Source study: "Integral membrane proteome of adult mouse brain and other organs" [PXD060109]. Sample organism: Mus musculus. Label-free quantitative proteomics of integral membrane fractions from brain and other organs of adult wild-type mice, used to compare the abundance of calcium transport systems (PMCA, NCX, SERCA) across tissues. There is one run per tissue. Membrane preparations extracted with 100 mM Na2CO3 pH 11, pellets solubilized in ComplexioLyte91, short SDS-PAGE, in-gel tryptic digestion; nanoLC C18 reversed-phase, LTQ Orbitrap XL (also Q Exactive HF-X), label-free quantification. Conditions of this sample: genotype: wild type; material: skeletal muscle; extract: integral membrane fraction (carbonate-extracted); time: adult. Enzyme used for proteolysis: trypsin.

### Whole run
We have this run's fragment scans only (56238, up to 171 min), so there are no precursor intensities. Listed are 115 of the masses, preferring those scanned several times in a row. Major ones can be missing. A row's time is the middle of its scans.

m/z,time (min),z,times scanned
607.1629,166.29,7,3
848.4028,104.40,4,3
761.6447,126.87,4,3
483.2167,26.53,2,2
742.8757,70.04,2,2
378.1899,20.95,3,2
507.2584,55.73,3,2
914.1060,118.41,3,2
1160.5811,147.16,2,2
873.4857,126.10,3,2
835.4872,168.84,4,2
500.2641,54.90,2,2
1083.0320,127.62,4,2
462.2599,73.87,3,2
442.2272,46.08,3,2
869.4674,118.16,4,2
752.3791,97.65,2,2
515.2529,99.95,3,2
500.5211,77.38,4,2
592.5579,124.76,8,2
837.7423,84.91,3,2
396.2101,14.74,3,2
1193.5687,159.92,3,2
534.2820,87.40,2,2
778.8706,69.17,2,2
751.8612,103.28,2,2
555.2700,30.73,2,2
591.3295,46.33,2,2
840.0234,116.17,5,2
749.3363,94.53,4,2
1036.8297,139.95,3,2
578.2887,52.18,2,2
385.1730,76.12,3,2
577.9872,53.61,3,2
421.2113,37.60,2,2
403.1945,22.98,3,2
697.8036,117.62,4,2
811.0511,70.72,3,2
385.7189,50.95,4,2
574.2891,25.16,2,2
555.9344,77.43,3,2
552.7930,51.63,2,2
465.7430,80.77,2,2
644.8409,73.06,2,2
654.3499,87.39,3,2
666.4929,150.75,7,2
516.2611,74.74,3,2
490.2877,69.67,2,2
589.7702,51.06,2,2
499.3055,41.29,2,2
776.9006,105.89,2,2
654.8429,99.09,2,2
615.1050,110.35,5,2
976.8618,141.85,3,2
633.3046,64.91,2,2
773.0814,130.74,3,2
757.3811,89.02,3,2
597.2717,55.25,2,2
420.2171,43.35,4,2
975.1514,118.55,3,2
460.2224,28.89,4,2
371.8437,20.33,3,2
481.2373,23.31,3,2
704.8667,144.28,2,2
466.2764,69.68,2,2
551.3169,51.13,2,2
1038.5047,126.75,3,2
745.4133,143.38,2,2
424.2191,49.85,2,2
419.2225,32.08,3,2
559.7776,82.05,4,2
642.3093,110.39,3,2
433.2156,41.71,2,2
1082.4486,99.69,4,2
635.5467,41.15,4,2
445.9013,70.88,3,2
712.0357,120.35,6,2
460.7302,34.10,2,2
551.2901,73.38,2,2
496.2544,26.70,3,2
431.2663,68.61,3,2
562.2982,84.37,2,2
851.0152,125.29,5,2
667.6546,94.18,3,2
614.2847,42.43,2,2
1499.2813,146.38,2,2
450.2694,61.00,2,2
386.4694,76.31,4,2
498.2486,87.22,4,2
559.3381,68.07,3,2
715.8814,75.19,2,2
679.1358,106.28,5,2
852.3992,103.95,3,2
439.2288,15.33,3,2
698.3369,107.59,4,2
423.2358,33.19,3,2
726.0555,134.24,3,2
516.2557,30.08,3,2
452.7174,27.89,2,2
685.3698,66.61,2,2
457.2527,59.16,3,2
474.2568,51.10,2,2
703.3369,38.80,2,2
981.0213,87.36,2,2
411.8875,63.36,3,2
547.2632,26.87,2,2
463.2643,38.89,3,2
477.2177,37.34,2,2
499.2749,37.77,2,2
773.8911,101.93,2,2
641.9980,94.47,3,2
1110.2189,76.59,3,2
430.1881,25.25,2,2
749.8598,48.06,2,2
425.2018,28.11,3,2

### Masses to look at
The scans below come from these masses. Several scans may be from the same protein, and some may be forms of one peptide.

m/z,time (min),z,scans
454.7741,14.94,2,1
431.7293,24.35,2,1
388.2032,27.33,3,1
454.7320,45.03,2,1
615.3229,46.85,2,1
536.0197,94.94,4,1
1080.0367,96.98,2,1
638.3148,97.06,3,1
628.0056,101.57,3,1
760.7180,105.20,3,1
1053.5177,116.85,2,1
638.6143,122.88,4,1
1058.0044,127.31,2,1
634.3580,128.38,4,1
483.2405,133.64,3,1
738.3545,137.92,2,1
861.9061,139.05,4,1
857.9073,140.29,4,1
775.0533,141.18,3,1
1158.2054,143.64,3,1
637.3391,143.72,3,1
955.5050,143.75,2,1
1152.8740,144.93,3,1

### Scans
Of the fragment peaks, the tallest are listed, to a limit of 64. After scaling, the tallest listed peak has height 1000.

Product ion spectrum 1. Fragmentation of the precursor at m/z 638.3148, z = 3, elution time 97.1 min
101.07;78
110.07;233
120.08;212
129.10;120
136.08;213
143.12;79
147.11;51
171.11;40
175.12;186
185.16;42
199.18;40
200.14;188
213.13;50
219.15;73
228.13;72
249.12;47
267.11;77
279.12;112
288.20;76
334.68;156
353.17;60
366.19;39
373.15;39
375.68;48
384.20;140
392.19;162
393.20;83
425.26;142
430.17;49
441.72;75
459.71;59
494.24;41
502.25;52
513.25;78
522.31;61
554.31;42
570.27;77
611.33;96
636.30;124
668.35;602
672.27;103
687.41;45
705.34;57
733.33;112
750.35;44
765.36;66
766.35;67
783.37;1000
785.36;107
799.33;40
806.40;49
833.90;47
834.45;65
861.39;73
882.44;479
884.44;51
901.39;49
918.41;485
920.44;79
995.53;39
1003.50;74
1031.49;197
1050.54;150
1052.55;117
Plausible peptides:
  FVHEGYQGLVDGGEHIR	very high
From: ATP-dependent 6-phosphofructokinase, muscle type (Pfkm, P47857)
Fragment annotation: imm Q 101.07, imm H 110.07, imm F 120.08, imm Y 136.08, internal GL-28 143.12, internal GL 171.11, y1 175.12, y3^2 213.13, a2 219.15, internal HE 267.11, y2 288.20, y6^2 334.68, b3-18 366.19, b3 384.20, y7^2 392.19, y3 425.26, y8^2 441.72, b8^2 459.71, b4 513.25, y4 554.31, b5 570.27, y5 611.33, y6 668.35, a6 705.34, b6 733.33, y7-17 766.35, y7 783.37, y15^2 833.90, b7 861.39, y8 882.44, b8-17 901.39, b8 918.41, y9 995.53, a9 1003.50, b9 1031.49, y10 1052.55

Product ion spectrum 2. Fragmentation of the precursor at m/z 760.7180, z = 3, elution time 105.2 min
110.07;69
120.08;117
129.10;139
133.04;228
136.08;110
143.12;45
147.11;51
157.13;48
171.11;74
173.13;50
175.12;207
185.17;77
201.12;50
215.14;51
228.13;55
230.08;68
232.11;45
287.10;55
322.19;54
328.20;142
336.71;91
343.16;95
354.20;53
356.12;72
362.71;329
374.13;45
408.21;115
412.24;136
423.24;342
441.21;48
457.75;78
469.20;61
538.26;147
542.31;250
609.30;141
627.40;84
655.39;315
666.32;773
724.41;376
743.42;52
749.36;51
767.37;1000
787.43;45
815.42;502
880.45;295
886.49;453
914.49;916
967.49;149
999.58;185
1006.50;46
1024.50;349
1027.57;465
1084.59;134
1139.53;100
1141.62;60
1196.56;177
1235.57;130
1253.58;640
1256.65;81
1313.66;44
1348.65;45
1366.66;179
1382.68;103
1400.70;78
Plausible peptides:
  RGITNLC[Carbamidomethyl]VIGGDGSLTGADTFR	very high
From: ATP-dependent 6-phosphofructokinase, muscle type (Pfkm, P47857)
Fragment annotation: imm F 120.08, imm C(cam) 133.04, internal GI-28 143.12, internal GI 171.11, internal SL-28 173.13, y1 175.12, internal SL 201.12, internal IT 215.14, internal NL 228.13, internal GGD 230.08, internal GGDG 287.10, y2 322.19, b6^2 328.20, internal IGGD 343.16, b7^2 408.21, y3 423.24, b8^2 457.75, y4 538.26, b5 542.31, y5 609.30, a6 627.40, b6 655.39, y6 666.32, y7-18 749.36, y7 767.37, b7 815.42, y8 880.45, a8 886.49, b8 914.49, y9 967.49, a9 999.58, y10-18 1006.50, y10 1024.50, b9 1027.57, b10 1084.59, y11 1139.53, b11 1141.62, y12 1196.56, y13-18 1235.57, y13 1253.58, b12 1256.65, b13 1313.66, y14-18 1348.65, y14 1366.66, b14-18 1382.68, b14 1400.70

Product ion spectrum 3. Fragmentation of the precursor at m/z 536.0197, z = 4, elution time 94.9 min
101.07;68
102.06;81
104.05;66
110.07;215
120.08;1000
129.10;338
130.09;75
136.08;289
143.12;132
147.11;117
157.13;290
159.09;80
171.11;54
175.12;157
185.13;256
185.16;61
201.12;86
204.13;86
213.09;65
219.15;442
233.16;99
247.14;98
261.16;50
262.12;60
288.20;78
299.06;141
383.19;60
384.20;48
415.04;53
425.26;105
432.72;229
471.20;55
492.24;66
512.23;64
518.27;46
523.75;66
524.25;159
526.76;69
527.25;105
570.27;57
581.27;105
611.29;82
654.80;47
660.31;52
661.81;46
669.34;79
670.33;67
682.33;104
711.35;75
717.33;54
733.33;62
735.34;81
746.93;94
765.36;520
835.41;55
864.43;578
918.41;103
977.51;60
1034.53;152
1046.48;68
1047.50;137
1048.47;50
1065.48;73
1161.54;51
Plausible peptides:
  VFFVHEGYQGLVD[Dehydrated]GGEHIR	very low
  VFFVHEGYQGLVDGGE[Dehydrated]HIR	very low
The doubt is over which residue is modified.
From: ATP-dependent 6-phosphofructokinase, muscle type (Pfkm, P47857), if the peptide is right
Fragment annotation for the first candidate: imm Q 101.07, imm E 102.06, imm H 110.07, imm F 120.08, imm Y 136.08, internal GL-28 143.12, internal GL 171.11, y1 175.12, a2 219.15, b2 247.14, y2 288.20, y7^2 383.19, internal FVH 384.20, y3 425.26, y8^2 432.72, y7 765.36, y8 864.43, y9 977.51, y10 1034.53

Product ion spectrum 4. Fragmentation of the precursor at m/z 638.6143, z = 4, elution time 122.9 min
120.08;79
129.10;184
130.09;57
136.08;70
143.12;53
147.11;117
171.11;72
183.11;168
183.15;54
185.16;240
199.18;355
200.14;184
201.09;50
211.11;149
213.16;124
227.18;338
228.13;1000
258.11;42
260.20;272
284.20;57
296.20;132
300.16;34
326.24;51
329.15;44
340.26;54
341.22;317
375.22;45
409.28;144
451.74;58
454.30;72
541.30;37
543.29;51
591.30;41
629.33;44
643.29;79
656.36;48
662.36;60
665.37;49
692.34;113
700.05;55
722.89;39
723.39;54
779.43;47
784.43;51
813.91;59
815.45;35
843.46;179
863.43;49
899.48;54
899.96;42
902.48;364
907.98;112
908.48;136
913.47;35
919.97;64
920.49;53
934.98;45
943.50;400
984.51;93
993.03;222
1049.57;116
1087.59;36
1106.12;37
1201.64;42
Plausible peptides:
  LNIIIVAEGAIDKNGKPITSEDIK	very high
From: ATP-dependent 6-phosphofructokinase, muscle type (Pfkm, P47857)
Fragment annotation: y1-18 129.10, y1-17 130.09, internal VA-28 143.12, y1 147.11, internal VA 171.11, internal IV-28 185.16, internal II-28 199.18, a2 200.14, internal AE 201.09, b2-17 211.11, internal IV 213.16, internal II 227.18, b2 228.13, internal AEG 258.11, y2 260.20, internal IVA 284.20, internal VAE 300.16, internal IIV 326.24, internal AEGA 329.15, internal III 340.26, b3 341.22, y3 375.22, y8^2 451.74, b4 454.30, y5 591.30, y18^3 629.33, internal PITSED 643.29, y12-18^2 656.36, y19^3 662.36, y12^2 665.37, y6 692.34, y20^3 700.05, y13^2 722.89, y13^2 iso1 723.39, y14^2 779.43, y16^2 843.46, y8 902.48, y17^2 907.98, y17^2 iso1 908.48, y18-17^2 934.98, y18^2 943.50, y19-17^2 984.51, y19^2 993.03, y20^2 1049.57, y10 1087.59, y21^2 1106.12, y11 1201.64

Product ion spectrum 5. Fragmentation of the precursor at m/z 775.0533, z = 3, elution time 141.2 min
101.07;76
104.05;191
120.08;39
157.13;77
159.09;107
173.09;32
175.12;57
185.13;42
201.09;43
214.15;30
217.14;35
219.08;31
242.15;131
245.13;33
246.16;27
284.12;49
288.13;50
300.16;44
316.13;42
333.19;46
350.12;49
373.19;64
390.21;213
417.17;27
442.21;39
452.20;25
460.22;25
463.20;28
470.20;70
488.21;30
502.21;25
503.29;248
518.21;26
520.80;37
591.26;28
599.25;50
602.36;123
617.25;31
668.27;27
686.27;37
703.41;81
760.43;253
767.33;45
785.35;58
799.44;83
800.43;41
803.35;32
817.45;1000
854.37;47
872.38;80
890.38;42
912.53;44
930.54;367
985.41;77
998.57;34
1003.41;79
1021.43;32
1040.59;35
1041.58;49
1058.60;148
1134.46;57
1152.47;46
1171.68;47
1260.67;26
Plausible peptides:
  EATWESVSMMLQLGGTVIGSAR	very high
From: ATP-dependent 6-phosphofructokinase, muscle type (Pfkm, P47857)
Fragment annotation: imm Q 101.07, imm M 104.05, imm W 159.09, a2 173.09, y1 175.12, b2 201.09, internal LQ-28 214.15, internal ML-28 217.14, internal SM 219.08, internal LQ 242.15, internal ML 245.13, y2 246.16, b3-18 284.12, internal TW 288.13, internal WE 316.13, y3 333.19, internal SMM 350.12, internal MLQ 373.19, y4 390.21, internal TWE 417.17, internal SMML 463.20, b4-18 470.20, b4 488.21, y5 503.29, y11-18^2 520.80, b5-18 599.25, y6 602.36, b5 617.25, b6-18 686.27, y7 703.41, y8 760.43, b7-18 785.35, y9-18 799.44, y9-17 800.43, b7 803.35, y9 817.45, b8-18 872.38, b8 890.38, y10-18 912.53, y10 930.54, b9-18 1003.41, b9 1021.43, y11-18 1040.59, y11 1058.60, b10-18 1134.46, b10 1152.47, y12 1171.68

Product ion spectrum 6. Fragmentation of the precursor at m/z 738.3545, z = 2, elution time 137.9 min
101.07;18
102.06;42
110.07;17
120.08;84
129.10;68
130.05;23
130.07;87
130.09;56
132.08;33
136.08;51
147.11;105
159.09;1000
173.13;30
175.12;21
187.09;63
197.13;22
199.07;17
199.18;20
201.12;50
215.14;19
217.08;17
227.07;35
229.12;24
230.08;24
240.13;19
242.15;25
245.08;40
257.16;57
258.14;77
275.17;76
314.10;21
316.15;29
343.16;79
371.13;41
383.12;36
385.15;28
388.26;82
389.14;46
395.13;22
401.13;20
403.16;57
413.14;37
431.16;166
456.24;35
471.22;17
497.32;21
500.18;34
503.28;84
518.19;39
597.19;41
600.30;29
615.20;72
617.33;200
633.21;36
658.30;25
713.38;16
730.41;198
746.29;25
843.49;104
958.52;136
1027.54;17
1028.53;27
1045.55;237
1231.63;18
Plausible peptides:
  [Formyl]-SEWSDLLNDLQK	moderate
  S[Formyl]EWSDLLNDLQK	very low
The doubt is over which residue is modified.
From: ATP-dependent 6-phosphofructokinase, muscle type (Pfkm, P47857)
Fragment annotation for the first candidate: imm Q 101.07, imm E 102.06, y1-18 129.10, y1-17 130.09, y1 147.11, imm W 159.09, internal DL-28 201.12, a2 217.08, b2-18 227.07, internal DL 229.12, internal ND 230.08, internal LQ 242.15, b2 245.08, y2-18 257.16, y2-17 258.14, y2 275.17, internal SDL 316.15, internal LND 343.16, internal WSD-18 371.13, y3 388.26, internal WSD 389.14, a3 403.16, b3-18 413.14, b3 431.16, internal DLLN 456.24, internal NDLQ 471.22, b4-18 500.18, y4 503.28, b4 518.19, y5-17 600.30, b5-18 615.20, y5 617.33, b5 633.21, y6-17 713.38, y6 730.41, b6 746.29, y7 843.49, y8 958.52, y9-18 1027.54, y9-17 1028.53, y9 1045.55, y10 1231.63

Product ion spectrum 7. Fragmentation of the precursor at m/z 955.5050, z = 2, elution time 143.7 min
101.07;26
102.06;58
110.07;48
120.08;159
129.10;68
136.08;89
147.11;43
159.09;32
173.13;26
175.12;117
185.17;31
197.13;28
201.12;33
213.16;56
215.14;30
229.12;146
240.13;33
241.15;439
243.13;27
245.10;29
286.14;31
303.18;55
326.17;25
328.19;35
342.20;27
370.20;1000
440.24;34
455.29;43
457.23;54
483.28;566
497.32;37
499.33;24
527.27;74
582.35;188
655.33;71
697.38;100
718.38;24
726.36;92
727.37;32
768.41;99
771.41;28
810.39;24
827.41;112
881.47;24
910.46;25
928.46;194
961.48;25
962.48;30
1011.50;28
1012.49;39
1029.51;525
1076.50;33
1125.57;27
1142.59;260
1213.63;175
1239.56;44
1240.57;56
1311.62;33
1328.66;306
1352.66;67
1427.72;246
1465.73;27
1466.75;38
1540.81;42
Plausible peptides:
  [Formyl]-IVEIVDAITTTAQSHQR	high
From: ATP-dependent 6-phosphofructokinase, muscle type (Pfkm, P47857)
Fragment annotation: imm Q 101.07, imm E 102.06, imm H 110.07, y1 175.12, internal IT-18 197.13, internal VE-28 201.12, a2 213.16, internal IT 215.14, internal VE 229.12, b2 241.15, internal EI 243.13, internal VDA 286.14, y2 303.18, internal IVD 328.19, a3 342.20, b3 370.20, y3 440.24, a4 455.29, internal EIVD 457.23, b4 483.28, y4 527.27, b5 582.35, y5 655.33, b6 697.38, y6 726.36, b7 768.41, y7-17 810.39, y7 827.41, y8-18 910.46, y8 928.46, y9-18 1011.50, y9-17 1012.49, y9 1029.51, y10-17 1125.57, y10 1142.59, y11 1213.63, y12-17 1311.62, y12 1328.66, y13 1427.72, y14 1540.81

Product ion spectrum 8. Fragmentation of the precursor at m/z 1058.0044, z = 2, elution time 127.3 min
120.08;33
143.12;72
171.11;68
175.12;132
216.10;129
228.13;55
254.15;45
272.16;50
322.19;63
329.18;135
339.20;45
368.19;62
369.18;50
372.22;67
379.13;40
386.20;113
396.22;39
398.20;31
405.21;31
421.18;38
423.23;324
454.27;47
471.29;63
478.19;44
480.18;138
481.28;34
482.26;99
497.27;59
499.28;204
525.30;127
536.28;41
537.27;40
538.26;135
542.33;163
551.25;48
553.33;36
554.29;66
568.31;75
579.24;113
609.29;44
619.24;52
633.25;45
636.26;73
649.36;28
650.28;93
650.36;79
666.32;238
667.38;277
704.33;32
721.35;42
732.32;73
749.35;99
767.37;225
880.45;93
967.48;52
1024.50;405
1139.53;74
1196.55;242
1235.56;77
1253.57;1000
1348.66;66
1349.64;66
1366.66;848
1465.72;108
Compared with scan 2, the neutral mass is about 165.14 Da lighter. Shared peaks include scan 2's y7, y8, y9, y10, y11, y12, y13 and y14. Moved by the same mass: that scan's b7 to 650.28 (b6 here), b8 to 749.35 (b7 here), b14 to 1235.56 (b13 here).
Plausible peptides:
  GITNLC[Trioxidation]VIGGDGSLTGADTFR	high
From: ATP-dependent 6-phosphofructokinase, muscle type (Pfkm, P47857)
Fragment annotation: imm F 120.08, a2 143.12, b2 171.11, y1 175.12, internal TN 216.10, internal NL 228.13, b3-18 254.15, b3 272.16, y2 322.19, internal ITN 329.18, b4-18 368.19, b4-17 369.18, internal NLC[Trioxidation] 379.13, b4 386.20, internal C[Trioxidation]VIG 421.18, y3 423.23, a5 471.29, internal NLC[Trioxidation]V 478.19, internal TNLC[Trioxidation] 480.18, b5-18 481.28, b5-17 482.26, b5 499.28, y4 538.26, y5 609.29, b6-17 633.25, b6 650.28, y6 666.32, a7 721.35, b7-17 732.32, b7 749.35, y7 767.37, y8 880.45, y9 967.48, y10 1024.50, y11 1139.53, y12 1196.55, b13 1235.56, y13 1253.57, y14-17 1349.64, y14 1366.66, y15 1465.72

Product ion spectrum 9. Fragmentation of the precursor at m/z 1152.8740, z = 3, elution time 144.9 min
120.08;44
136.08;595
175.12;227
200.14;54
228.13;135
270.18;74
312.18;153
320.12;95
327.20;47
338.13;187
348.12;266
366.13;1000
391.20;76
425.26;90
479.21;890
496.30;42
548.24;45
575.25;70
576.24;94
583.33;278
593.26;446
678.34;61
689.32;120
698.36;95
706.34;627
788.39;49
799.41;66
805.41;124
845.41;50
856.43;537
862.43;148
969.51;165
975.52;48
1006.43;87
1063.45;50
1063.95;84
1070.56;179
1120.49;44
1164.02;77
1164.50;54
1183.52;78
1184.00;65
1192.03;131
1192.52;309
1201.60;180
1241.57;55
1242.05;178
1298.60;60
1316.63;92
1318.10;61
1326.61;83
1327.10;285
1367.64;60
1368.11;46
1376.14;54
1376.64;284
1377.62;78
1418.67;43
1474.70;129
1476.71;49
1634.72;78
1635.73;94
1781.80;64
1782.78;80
Plausible peptides:
  [Formyl]-SSYLNIVGLVGSIDNDFC[Carbamidomethyl]GTDMTIGTDSALHR	moderate
From: ATP-dependent 6-phosphofructokinase, muscle type (Pfkm, P47857), if the peptide is right
Fragment annotation: imm F 120.08, imm Y 136.08, y1 175.12, internal LN-28 200.14, internal LN 228.13, internal IVG 270.18, y2 312.18, internal NIV 327.20, a3 338.13, b3-18 348.12, b3 366.13, y7-18^2 391.20, y3 425.26, b4 479.21, y4 496.30, b5-18 575.25, b5-17 576.24, y5 583.33, b5 593.26, a6 678.34, b6-17 689.32, y6 698.36, b6 706.34, y7 799.41, b7 805.41, b8-17 845.41, y8 856.43, b8 862.43, y9 969.51, b9 975.52, y19^2 1063.45, y19^2 iso1 1063.95, y10 1070.56, y22^2 1192.03, y11 1201.60, y12 1316.63, y25-17^2 1318.10, y25^2 1326.61, y26^2 1376.14, y14 1474.70, y15 1634.72, y15 iso1 1635.73, y16 1781.80

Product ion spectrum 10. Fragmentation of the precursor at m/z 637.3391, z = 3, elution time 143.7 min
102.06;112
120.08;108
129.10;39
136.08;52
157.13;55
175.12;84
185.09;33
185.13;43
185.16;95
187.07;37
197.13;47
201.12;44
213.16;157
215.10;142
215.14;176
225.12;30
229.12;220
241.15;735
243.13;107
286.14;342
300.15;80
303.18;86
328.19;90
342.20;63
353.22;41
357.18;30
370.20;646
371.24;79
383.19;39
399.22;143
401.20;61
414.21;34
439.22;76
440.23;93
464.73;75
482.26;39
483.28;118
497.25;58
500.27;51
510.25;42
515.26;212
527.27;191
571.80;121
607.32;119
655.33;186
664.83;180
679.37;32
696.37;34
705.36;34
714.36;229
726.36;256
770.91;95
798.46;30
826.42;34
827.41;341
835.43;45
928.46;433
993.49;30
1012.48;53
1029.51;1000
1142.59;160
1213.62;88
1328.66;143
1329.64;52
Same neutral mass as scan 7, at another charge and at about the same time. Shared peaks include that scan's y5, y6, y7, y8, y9, y10, y11 and y12.
Plausible peptides:
  [Formyl]-IVEIVDAITTTAQSHQR	high
From: ATP-dependent 6-phosphofructokinase, muscle type (Pfkm, P47857)
Fragment annotation: imm E 102.06, internal AI-28 157.13, y1 175.12, internal AI 185.13, internal DA 187.07, internal IT-18 197.13, internal VE-28 201.12, a2 213.16, internal VD 215.10, internal IT 215.14, internal EI-18 225.12, internal VE 229.12, b2 241.15, internal EI 243.13, internal VDA 286.14, internal DAI 300.15, y2 303.18, internal IVD 328.19, a3 342.20, b3 370.20, internal IVDA 399.22, internal DAIT 401.20, y7^2 414.21, y3 440.23, y8^2 464.73, b4 483.28, y9^2 515.26, y4 527.27, y10^2 571.80, y11^2 607.32, y5 655.33, y12^2 664.83, b6-18 679.37, y13-18^2 705.36, y13^2 714.36, y6 726.36, y14^2 770.91, y15-18^2 826.42, y7 827.41, y15^2 835.43, y8 928.46, y9-17 1012.48, y9 1029.51, y10 1142.59, y11 1213.62, y12 1328.66

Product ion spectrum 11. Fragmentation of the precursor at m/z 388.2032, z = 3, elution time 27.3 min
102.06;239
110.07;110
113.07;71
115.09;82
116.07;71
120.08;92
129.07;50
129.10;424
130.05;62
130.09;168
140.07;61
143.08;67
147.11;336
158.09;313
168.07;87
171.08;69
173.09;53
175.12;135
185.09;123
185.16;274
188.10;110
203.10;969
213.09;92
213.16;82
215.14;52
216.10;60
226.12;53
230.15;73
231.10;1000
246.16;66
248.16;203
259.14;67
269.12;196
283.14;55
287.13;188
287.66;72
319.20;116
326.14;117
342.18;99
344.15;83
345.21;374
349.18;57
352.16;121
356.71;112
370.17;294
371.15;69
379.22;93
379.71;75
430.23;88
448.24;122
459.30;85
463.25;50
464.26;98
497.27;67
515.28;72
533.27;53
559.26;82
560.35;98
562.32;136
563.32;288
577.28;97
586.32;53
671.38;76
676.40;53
Plausible peptides:
  DGKITAEEATK	very high
From: ATP-dependent 6-phosphofructokinase, muscle type (Pfkm, P47857)
Fragment annotation: imm E 102.06, y2-17^2 116.07, y1-18 129.10, y1-17 130.09, y1 147.11, y2-18 230.15, y2 248.16, b3-18 283.14, y3 319.20, b7-18^2 349.18, y4-18 430.23, y4 448.24, b5-18 497.27, b5 515.28, y5 577.28, b6 586.32

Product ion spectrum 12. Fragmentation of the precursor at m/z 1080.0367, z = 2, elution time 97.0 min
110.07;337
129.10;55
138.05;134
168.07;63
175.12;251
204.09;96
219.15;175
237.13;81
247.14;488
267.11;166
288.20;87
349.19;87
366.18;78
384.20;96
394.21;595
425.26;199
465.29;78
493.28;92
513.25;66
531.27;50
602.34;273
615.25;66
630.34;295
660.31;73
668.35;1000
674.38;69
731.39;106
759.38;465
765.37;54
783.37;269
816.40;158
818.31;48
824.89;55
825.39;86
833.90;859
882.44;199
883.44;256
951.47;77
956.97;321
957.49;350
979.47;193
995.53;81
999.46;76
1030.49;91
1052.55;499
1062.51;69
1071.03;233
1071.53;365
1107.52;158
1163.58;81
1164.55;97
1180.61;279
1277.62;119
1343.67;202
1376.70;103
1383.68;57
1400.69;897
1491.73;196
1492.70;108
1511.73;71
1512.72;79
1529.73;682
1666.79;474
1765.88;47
Compared with scan 1, the neutral mass is about 246.14 Da heavier. Recurring here: that scan's y2, y3, y6, y7, y8, y9, y10 and y15^2. Shifted by that mass: scan 1's b3 to 630.34 (b5 here), b4 to 759.38 (b6 here), b5 to 816.40 (b7 here), b6 to 979.47 (b8 here), b7 to 1107.52 (b9 here).
Plausible peptides:
  VFFVHEGYQGLVDGGEHIR	very high
From: ATP-dependent 6-phosphofructokinase, muscle type (Pfkm, P47857)
Fragment annotation: imm H 110.07, y1 175.12, a2 219.15, internal VH 237.13, b2 247.14, internal HE 267.11, y2 288.20, internal VHE 366.18, internal FVH 384.20, b3 394.21, y3 425.26, a4 465.29, b4 493.28, internal FVHE 513.25, internal FFVH 531.27, a5 602.34, b5 630.34, y6 668.35, a6 731.39, b6 759.38, y14^2 765.37, y7 783.37, b7 816.40, y15-18^2 824.89, y15-17^2 825.39, y15^2 833.90, y8 882.44, y16^2 883.44, a8 951.47, y17^2 956.97, b8 979.47, y9 995.53, y18^2 1030.49, y10 1052.55, precursor-18^2 1071.03, precursor-17^2 1071.53, b9 1107.52, y11-17 1163.58, b10 1164.55, y11 1180.61, b11 1277.62, y12 1343.67, b12 1376.70, y13 1400.69, b13 1491.73, y14-18 1511.73, y14-18 iso1 1512.72, y14 1529.73, y15 1666.79

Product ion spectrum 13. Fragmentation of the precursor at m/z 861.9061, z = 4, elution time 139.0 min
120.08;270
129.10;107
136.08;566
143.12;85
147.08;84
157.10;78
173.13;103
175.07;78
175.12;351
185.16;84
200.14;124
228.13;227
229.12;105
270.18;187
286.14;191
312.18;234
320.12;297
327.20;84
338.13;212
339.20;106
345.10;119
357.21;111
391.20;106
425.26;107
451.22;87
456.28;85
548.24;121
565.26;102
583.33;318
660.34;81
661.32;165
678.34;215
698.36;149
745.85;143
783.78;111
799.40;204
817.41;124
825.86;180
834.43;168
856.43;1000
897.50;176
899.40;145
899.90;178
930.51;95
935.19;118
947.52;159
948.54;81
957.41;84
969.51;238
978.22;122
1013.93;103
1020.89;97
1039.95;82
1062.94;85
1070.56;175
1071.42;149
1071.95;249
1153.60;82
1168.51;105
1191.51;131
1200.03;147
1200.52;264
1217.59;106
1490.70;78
Plausible peptides:
  SSYLNIVGLVGSIDNDFC[Carbamidomethyl]GTDM[Oxidation]TIGTDSALHR	very high
From: ATP-dependent 6-phosphofructokinase, muscle type (Pfkm, P47857)
Fragment annotation: imm F 120.08, internal VG-28 129.10, imm Y 136.08, a2 147.08, internal VG 157.10, b2 175.07, y1 175.12, internal LN-28 200.14, internal LN 228.13, internal ID 229.12, internal IVG 270.18, y2 312.18, b3-18 320.12, internal NIV 327.20, b3 338.13, internal DND 345.10, internal LVGS 357.21, y7-18^2 391.20, y3 425.26, b4 451.22, b5-17 548.24, b5 565.26, y5 583.33, b6-18 660.34, b6-17 661.32, b6 678.34, y6 698.36, y14^2 745.85, y7 799.40, b8-17 817.41, y15^2 825.86, b8 834.43, y8 856.43, y16^2 899.40, y16^2 iso1 899.90, b9 947.52, y9 969.51, y18^2 1013.93, y19-17^2 1062.94, y10 1070.56, y11-64 1153.60, y22-17^2 1191.51, y11 1217.59, y14 1490.70

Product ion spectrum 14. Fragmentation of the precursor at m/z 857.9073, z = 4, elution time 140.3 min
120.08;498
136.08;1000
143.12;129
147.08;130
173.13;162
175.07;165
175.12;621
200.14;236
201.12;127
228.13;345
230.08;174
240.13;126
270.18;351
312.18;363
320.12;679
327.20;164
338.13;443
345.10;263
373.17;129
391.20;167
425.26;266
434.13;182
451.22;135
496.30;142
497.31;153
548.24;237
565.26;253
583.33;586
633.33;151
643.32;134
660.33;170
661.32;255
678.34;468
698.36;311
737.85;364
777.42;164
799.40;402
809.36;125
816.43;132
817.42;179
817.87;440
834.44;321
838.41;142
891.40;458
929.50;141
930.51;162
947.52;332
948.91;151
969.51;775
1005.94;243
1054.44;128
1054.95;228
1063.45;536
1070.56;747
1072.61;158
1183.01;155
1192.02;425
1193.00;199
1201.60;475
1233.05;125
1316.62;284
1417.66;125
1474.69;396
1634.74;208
Against scan 13, the neutral mass is about 16.00 Da lighter. The peaks in common include that scan's y1, y2, y3, y5, y6, y7, y9 and y10. Shifted by that mass, divided by the ion's charge: scan 13's y11 to 1201.60, y14 to 1474.69, y14^2 to 737.85, y15^2 to 817.87, y16^2 to 891.40.
Plausible peptides:
  SSYLNIVGLVGSIDNDFC[Carbamidomethyl]GTDMTIGTDSALHR	very high
From: ATP-dependent 6-phosphofructokinase, muscle type (Pfkm, P47857)
Fragment annotation: imm F 120.08, imm Y 136.08, a2 147.08, internal SI-28 173.13, b2 175.07, y1 175.12, internal LN-28 200.14, internal SI 201.12, internal LN 228.13, internal DN 230.08, internal IVG 270.18, y2 312.18, b3-18 320.12, internal NIV 327.20, b3 338.13, internal DND 345.10, internal GSID 373.17, y7-18^2 391.20, y3 425.26, internal C[Carbamidomethyl]GTD 434.13, b4 451.22, y4 496.30, b5-17 548.24, b5 565.26, y5 583.33, b6-18 660.33, b6-17 661.32, b6 678.34, y6 698.36, y14^2 737.85, b7 777.42, y7 799.40, y15-17^2 809.36, b8-18 816.43, y15^2 817.87, b8 834.44, y8-18 838.41, y16^2 891.40, b9-18 929.50, b9-18 iso1 930.51, b9 947.52, y17^2 948.91, y9 969.51, y18^2 1005.94, y19-18^2 1054.44, y19-17^2 1054.95, y19^2 1063.45, y10 1070.56, y22-18^2 1183.01, y22^2 1192.02, y11 1201.60, y12 1316.62, y14 1474.69

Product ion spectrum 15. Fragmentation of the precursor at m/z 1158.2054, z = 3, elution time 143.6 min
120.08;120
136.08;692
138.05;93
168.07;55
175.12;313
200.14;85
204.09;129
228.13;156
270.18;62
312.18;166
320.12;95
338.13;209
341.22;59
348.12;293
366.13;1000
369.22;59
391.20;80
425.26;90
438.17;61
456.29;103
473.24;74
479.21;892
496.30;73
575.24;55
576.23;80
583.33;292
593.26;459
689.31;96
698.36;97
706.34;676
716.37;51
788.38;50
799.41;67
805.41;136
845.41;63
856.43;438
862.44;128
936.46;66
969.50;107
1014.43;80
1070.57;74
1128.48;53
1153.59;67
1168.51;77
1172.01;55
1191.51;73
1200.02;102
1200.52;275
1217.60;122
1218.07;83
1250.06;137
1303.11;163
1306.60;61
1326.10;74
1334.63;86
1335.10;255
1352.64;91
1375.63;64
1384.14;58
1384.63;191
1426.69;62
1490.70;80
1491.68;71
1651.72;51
Relative to scan 13, this peptide measures about 28.00 Da heavier. The peaks in common include scan 13's y5, y6, y7, y8, y9, y10, y11 and y14. Shifted by that mass: that scan's b3 to 366.13, b4 to 479.21, b5 to 593.26, b6 to 706.34, b8 to 862.44.
Plausible peptides:
  [Formyl]-SSYLNIVGLVGSIDNDFC[Carbamidomethyl]GTDM[Oxidation]TIGTDSALHR	moderate
From: ATP-dependent 6-phosphofructokinase, muscle type (Pfkm, P47857), if the peptide is right
Fragment annotation: imm F 120.08, imm Y 136.08, y1 175.12, internal LN-28 200.14, internal LN 228.13, internal IVG 270.18, y2 312.18, a3 338.13, internal LNI 341.22, b3-18 348.12, b3 366.13, y7-18^2 391.20, y3 425.26, b4 479.21, y4 496.30, b5-18 575.24, b5-17 576.23, y5 583.33, b5 593.26, b6-17 689.31, y6 698.36, b6 706.34, b7-17 788.38, y7 799.41, b7 805.41, b8-17 845.41, y8 856.43, b8 862.44, y9 969.50, y10 1070.57, y11-64 1153.59, y22-17^2 1191.51, y22^2 1200.02, y11 1217.60, y25-17^2 1326.10, y26-17^2 1375.63, y26^2 1384.14, y14-64 1426.69, y14 1490.70

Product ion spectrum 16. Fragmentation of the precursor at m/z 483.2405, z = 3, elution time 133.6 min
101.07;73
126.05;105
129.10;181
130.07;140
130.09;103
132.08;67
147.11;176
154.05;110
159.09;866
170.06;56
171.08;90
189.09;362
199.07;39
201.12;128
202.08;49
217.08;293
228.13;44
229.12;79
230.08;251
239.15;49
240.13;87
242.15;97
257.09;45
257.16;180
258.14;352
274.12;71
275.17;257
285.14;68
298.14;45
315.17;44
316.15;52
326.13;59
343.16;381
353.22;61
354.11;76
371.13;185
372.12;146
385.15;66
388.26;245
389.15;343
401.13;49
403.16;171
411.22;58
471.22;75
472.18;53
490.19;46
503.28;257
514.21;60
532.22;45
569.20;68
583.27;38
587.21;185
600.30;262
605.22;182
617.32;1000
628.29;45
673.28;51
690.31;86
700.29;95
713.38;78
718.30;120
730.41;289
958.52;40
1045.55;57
Plausible peptides:
  SEWSDLLNDLQK	very high
From: ATP-dependent 6-phosphofructokinase, muscle type (Pfkm, P47857)
Fragment annotation: imm Q 101.07, y1-18 129.10, y1-17 130.09, y1 147.11, imm W 159.09, a2 189.09, b2-18 199.07, internal DL-28 201.12, internal ND-28 202.08, b2 217.08, internal LN 228.13, internal DL 229.12, internal ND 230.08, internal LQ 242.15, y2-18 257.16, y2-17 258.14, internal WS 274.12, y2 275.17, internal LND 343.16, internal WSD-18 371.13, b3-18 385.15, y3 388.26, internal WSD 389.15, b3 403.16, internal NDLQ 471.22, b4 490.19, y4 503.28, b5-18 587.21, y5-17 600.30, b5 605.22, y5 617.32, a6 690.31, b6-18 700.29, y6-17 713.38, b6 718.30, y6 730.41, y8 958.52, y9 1045.55

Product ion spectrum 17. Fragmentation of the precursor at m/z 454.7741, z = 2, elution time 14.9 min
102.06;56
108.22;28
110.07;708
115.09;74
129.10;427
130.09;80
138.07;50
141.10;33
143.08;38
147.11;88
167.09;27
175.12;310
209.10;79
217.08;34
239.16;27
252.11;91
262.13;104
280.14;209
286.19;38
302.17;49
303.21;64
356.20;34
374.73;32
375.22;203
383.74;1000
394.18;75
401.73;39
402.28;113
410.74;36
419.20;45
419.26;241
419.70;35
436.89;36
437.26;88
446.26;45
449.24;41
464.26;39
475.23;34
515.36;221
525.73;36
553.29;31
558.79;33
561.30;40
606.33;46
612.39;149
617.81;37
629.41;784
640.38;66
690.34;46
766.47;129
Plausible peptides:
  AAHNLVKR	very high
From: ATP-dependent 6-phosphofructokinase, muscle type (Pfkm, P47857)
Fragment annotation: imm H 110.07, a2 115.09, b2 143.08, y1 175.12, internal AH 209.10, internal HN 252.11, b3-18 262.13, b3 280.14, y2-17 286.19, y2 303.21, y6-17^2 375.22, y6^2 383.74, b4 394.18, y3 402.28, y7-17^2 410.74, y7^2 419.26, precursor-17^2 446.26, internal HNLV 464.26, y4 515.36, b6 606.33, y5-17 612.39, y5 629.41, y6 766.47

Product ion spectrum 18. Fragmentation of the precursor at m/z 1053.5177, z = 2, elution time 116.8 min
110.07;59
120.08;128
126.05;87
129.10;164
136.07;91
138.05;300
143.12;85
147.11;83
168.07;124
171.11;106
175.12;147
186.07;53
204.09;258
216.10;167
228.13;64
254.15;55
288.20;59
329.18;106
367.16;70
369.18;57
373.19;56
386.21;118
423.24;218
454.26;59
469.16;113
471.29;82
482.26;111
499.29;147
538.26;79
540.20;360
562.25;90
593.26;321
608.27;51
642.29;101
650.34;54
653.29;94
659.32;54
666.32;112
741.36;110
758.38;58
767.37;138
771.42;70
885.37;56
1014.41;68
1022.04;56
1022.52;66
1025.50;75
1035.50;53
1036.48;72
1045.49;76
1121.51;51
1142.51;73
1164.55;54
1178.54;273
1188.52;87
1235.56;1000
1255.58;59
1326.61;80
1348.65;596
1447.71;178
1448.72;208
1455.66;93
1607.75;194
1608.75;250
Compared with scan 8, this peptide measures about 8.97 Da lighter. Recurring here: scan 8's b2, b4, b5, y1, y3, y4, y6 and y7.
Plausible peptides:
  GITNLC[Carbamidomethyl]VIGGD[Dehydrated]GSLTGADTFR	moderate
  GITNLC[Carbamidomethyl]VIGGDGS[Dehydrated]LTGADTFR	very low
The doubt is over which residue is modified.
From: ATP-dependent 6-phosphofructokinase, muscle type (Pfkm, P47857)
Fragment annotation for the first candidate: imm F 120.08, a2 143.12, b2 171.11, y1 175.12, internal TN 216.10, internal NL 228.13, b3-18 254.15, internal ITN 329.18, b4-17 369.18, b4 386.21, y3 423.24, b5-17 482.26, b5 499.29, y4 538.26, b6-17 642.29, b6 659.32, y6 666.32, b7-17 741.36, b7 758.38, y7 767.37, y11 1121.51, y12 1178.54, y13 1235.56, y14 1348.65, y15 1447.71, y15 iso1 1448.72, y16 1607.75, y16 iso1 1608.75

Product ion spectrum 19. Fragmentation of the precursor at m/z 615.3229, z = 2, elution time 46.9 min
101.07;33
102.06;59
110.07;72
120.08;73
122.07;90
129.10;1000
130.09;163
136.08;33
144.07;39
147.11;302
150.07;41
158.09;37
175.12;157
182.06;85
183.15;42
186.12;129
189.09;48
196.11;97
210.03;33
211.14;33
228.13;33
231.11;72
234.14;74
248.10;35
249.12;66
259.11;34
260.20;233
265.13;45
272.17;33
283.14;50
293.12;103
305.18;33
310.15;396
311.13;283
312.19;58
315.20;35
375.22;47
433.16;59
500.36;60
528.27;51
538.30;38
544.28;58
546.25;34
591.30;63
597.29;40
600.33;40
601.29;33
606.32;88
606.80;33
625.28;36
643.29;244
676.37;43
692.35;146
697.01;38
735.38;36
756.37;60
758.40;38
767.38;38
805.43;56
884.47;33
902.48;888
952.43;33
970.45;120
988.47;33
Relative to scan 4, the neutral mass is about 1321.80 Da lighter. Shared peaks include that scan's y1, y2, y3, y5, y6 and y8.
Plausible peptides:
  [Formyl]-NGKPITSEDIK	high
From: ATP-dependent 6-phosphofructokinase, muscle type (Pfkm, P47857)
Fragment annotation: imm E 102.06, y1-18 129.10, y1-17 130.09, y1 147.11, b2-18 182.06, internal PI-28 183.15, internal GK 186.12, internal TS 189.09, internal PI 211.14, y2 260.20, b3-18 310.15, b3-17 311.13, internal PIT 312.19, y3 375.22, internal TSED 433.16, internal PITSE 528.27, b5 538.30, y5 591.30, precursor-18^2 606.32, precursor-17^2 606.80, internal PITSED 643.29, y6 692.35, y7 805.43, y8-18 884.47, y8 902.48, b9-18 952.43, b9 970.45

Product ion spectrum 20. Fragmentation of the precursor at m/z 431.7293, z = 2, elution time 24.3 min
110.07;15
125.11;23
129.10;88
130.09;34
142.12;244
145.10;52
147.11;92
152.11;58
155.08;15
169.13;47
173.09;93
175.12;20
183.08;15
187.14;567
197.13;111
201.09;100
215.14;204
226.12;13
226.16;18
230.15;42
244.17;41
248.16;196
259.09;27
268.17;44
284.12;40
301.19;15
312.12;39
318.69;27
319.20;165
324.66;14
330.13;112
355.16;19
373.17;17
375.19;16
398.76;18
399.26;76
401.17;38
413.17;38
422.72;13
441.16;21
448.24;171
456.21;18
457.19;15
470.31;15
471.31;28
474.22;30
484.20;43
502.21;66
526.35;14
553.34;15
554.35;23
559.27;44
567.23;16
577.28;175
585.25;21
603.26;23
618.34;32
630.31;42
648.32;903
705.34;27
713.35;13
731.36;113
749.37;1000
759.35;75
Relative to scan 11, this peptide measures about 300.14 Da lighter. Recurring here: that scan's y1, y2, y3, y4 and y5. Shifted by that mass: scan 11's b5 to 215.14 (b2 here).
Plausible peptides:
  ITAEEATK	very high
From: ATP-dependent 6-phosphofructokinase, muscle type (Pfkm, P47857) (or a close relative)
Fragment annotation: y1-18 129.10, y1-17 130.09, internal TA-28 145.10, y1 147.11, internal TA-18 155.08, internal TA 173.09, internal AE-18 183.08, a2 187.14, b2-18 197.13, internal AE 201.09, b2 215.14, y2-18 230.15, y2 248.16, internal EE 259.09, b3-18 268.17, y3-18 301.19, internal AEE-18 312.12, y3 319.20, y6^2 324.66, internal AEE 330.13, y7^2 375.19, internal AEEA 401.17, precursor-18^2 422.72, y4 448.24, y5-18 559.27, y5 577.28, y6-18 630.31, y6 648.32, y7-18 731.36, y7 749.37

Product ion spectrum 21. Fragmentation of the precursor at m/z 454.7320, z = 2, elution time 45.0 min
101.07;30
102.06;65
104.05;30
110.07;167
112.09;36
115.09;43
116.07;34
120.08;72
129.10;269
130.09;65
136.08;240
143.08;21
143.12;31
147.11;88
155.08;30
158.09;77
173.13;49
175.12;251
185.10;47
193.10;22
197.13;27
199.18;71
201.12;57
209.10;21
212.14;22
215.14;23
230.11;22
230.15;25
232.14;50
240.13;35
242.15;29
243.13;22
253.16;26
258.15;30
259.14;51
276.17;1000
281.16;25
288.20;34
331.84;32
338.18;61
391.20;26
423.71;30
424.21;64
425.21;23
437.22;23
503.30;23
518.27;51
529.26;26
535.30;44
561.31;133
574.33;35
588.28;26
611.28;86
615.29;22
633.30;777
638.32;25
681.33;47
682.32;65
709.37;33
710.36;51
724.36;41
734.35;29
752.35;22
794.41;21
Plausible peptides:
  [Formyl]-RLGYDTR	high
From: ATP-dependent 6-phosphofructokinase, muscle type (Pfkm, P47857)
Fragment annotation: imm R-17 112.09, imm Y 136.08, y1-17 158.09, y1 175.12, b1 185.10, y2-17 259.14, y2 276.17, b2-17 281.16, b3-17 338.18, y3 391.20, b4 518.27, y5 611.28, b5-18 615.29, b5 633.30, y6 724.36, b6 734.35

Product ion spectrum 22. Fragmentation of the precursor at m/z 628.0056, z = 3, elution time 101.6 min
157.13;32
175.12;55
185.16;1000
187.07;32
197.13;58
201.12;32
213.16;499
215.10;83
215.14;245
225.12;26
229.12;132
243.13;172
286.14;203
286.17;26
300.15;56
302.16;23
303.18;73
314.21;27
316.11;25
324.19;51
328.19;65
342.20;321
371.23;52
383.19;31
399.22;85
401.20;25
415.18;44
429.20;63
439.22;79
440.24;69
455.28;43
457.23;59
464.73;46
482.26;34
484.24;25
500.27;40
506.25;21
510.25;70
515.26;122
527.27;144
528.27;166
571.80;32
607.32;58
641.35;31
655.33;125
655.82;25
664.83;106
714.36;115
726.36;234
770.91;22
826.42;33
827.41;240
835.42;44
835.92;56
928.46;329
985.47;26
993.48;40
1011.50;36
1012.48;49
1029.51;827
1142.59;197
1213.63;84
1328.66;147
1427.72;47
Relative to scan 7, the neutral mass is about 28.00 Da lighter. Shared peaks include that scan's y6, y7, y8, y9, y10, y11, y12 and y13. Moved by the same mass: scan 7's b2 to 213.16, b3 to 342.20, b4 to 455.28.
Plausible peptides:
  IVEIVDAITTTAQSHQR	very high
From: ATP-dependent 6-phosphofructokinase, muscle type (Pfkm, P47857)
Fragment annotation: y1 175.12, a2 185.16, internal DA 187.07, internal IT-18 197.13, internal VE-28 201.12, b2 213.16, internal VD 215.10, internal IT 215.14, internal EI-18 225.12, internal VE 229.12, internal EI 243.13, internal VDA 286.14, internal AIT 286.17, internal DAI 300.15, y2 303.18, a3 314.21, b3-18 324.19, internal IVD 328.19, b3 342.20, internal IVDA 399.22, internal DAIT 401.20, y3 440.24, b4 455.28, internal EIVD 457.23, y8^2 464.73, y9-18^2 506.25, y9^2 515.26, y4 527.27, y10^2 571.80, y11^2 607.32, y5 655.33, y12-18^2 655.82, y12^2 664.83, y13^2 714.36, y6 726.36, y14^2 770.91, y15-18^2 826.42, y7 827.41, y15^2 835.42, y15^2 iso1 835.92, y8 928.46, y9-18 1011.50, y9-17 1012.48, y9 1029.51, y10 1142.59, y11 1213.63, y12 1328.66, y13 1427.72

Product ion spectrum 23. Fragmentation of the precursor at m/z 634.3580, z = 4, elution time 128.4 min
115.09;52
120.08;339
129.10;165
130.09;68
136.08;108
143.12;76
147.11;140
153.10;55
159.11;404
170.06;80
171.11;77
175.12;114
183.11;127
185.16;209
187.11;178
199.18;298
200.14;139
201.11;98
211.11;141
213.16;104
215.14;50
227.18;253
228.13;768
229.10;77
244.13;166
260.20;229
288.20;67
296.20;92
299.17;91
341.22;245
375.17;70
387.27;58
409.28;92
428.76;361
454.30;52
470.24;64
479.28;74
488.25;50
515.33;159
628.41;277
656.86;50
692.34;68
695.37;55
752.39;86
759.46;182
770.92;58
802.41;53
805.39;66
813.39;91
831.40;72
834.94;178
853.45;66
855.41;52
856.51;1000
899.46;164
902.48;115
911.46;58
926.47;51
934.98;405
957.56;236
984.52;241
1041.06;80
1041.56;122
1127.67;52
Against scan 4, the neutral mass is about 17.03 Da lighter. Shared peaks include scan 4's b2, b3, b4, y1, y2, y6 and y8. Shifted by that mass, divided by the ion's charge: that scan's y12^2 to 656.86, y14^2 to 770.92, y16^2 to 834.94, y17^2 to 899.46, y18^2 to 934.98.
Plausible peptides:
  LNIIIVAEGAIDKN[Ammonia-loss]GKPITSEDIK	moderate
From: ATP-dependent 6-phosphofructokinase, muscle type (Pfkm, P47857), if the peptide is right
Fragment annotation: y1-18 129.10, y1-17 130.09, internal VA-28 143.12, y1 147.11, internal VA 171.11, internal IV-28 185.16, internal II-28 199.18, a2 200.14, b2-17 211.11, internal IV 213.16, internal IT 215.14, internal II 227.18, b2 228.13, internal DK 244.13, y2 260.20, b3 341.22, b4 454.30, y12^2 656.86, y6 692.34, y14^2 770.92, y16^2 834.94, y17^2 899.46, y8 902.48, y18-17^2 926.47, y18^2 934.98, y19^2 984.52, y20^2 1041.06, y20^2 iso1 1041.56

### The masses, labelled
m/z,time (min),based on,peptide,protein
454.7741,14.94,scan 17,AAHNLVKR,Pfkm
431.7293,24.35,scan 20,ITAEEATK,Pfkm (or a close relative)
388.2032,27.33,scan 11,DGKITAEEATK,Pfkm
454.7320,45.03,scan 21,[Formyl]-RLGYDTR,Pfkm
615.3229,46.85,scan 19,[Formyl]-NGKPITSEDIK,Pfkm
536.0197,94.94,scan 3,VFFVHEGYQGLVD[Dehydrated]GGEHIR (only a guess),"Pfkm, if the peptide is right"
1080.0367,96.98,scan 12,VFFVHEGYQGLVDGGEHIR,Pfkm
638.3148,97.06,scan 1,FVHEGYQGLVDGGEHIR,Pfkm
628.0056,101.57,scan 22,IVEIVDAITTTAQSHQR,Pfkm
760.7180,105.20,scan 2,RGITNLC[Carbamidomethyl]VIGGDGSLTGADTFR,Pfkm
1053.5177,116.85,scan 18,GITNLC[Carbamidomethyl]VIGGD[Dehydrated]GSLTGADTFR (site uncertain),Pfkm
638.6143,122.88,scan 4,LNIIIVAEGAIDKNGKPITSEDIK,Pfkm
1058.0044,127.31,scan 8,GITNLC[Trioxidation]VIGGDGSLTGADTFR,Pfkm
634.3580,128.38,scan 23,LNIIIVAEGAIDKN[Ammonia-loss]GKPITSEDIK (uncertain),"Pfkm, if the peptide is right"
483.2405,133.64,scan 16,SEWSDLLNDLQK,Pfkm
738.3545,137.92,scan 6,[Formyl]-SEWSDLLNDLQK (site uncertain),Pfkm
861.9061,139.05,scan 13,SSYLNIVGLVGSIDNDFC[Carbamidomethyl]GTDM[Oxidation]TIGTDSALHR,Pfkm
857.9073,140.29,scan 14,SSYLNIVGLVGSIDNDFC[Carbamidomethyl]GTDMTIGTDSALHR,Pfkm
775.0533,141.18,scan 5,EATWESVSMMLQLGGTVIGSAR,Pfkm
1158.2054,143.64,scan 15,[Formyl]-SSYLNIVGLVGSIDNDFC[Carbamidomethyl]GTDM[Oxidation]TIGTDSALHR (uncertain),"Pfkm, if the peptide is right"
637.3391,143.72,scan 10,[Formyl]-IVEIVDAITTTAQSHQR,Pfkm
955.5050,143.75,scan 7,[Formyl]-IVEIVDAITTTAQSHQR,Pfkm
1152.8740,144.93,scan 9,[Formyl]-SSYLNIVGLVGSIDNDFC[Carbamidomethyl]GTDMTIGTDSALHR (uncertain),"Pfkm, if the peptide is right"

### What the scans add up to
- Scans 1, 2, 4, 5, 6, 7, 8, 10, 11, 12, 13, 14, 16, 17, 18, 19, 20, 21 and 22: 14 peptides of ATP-dependent 6-phosphofructokinase, muscle type (Pfkm, P47857). These scans cover residues 48-88, 101-201, 257-280 and 286-292 of its 780 residues. 1 of the peptides could also come from a close relative. Scans 3, 9, 15 and 23 may belong here too.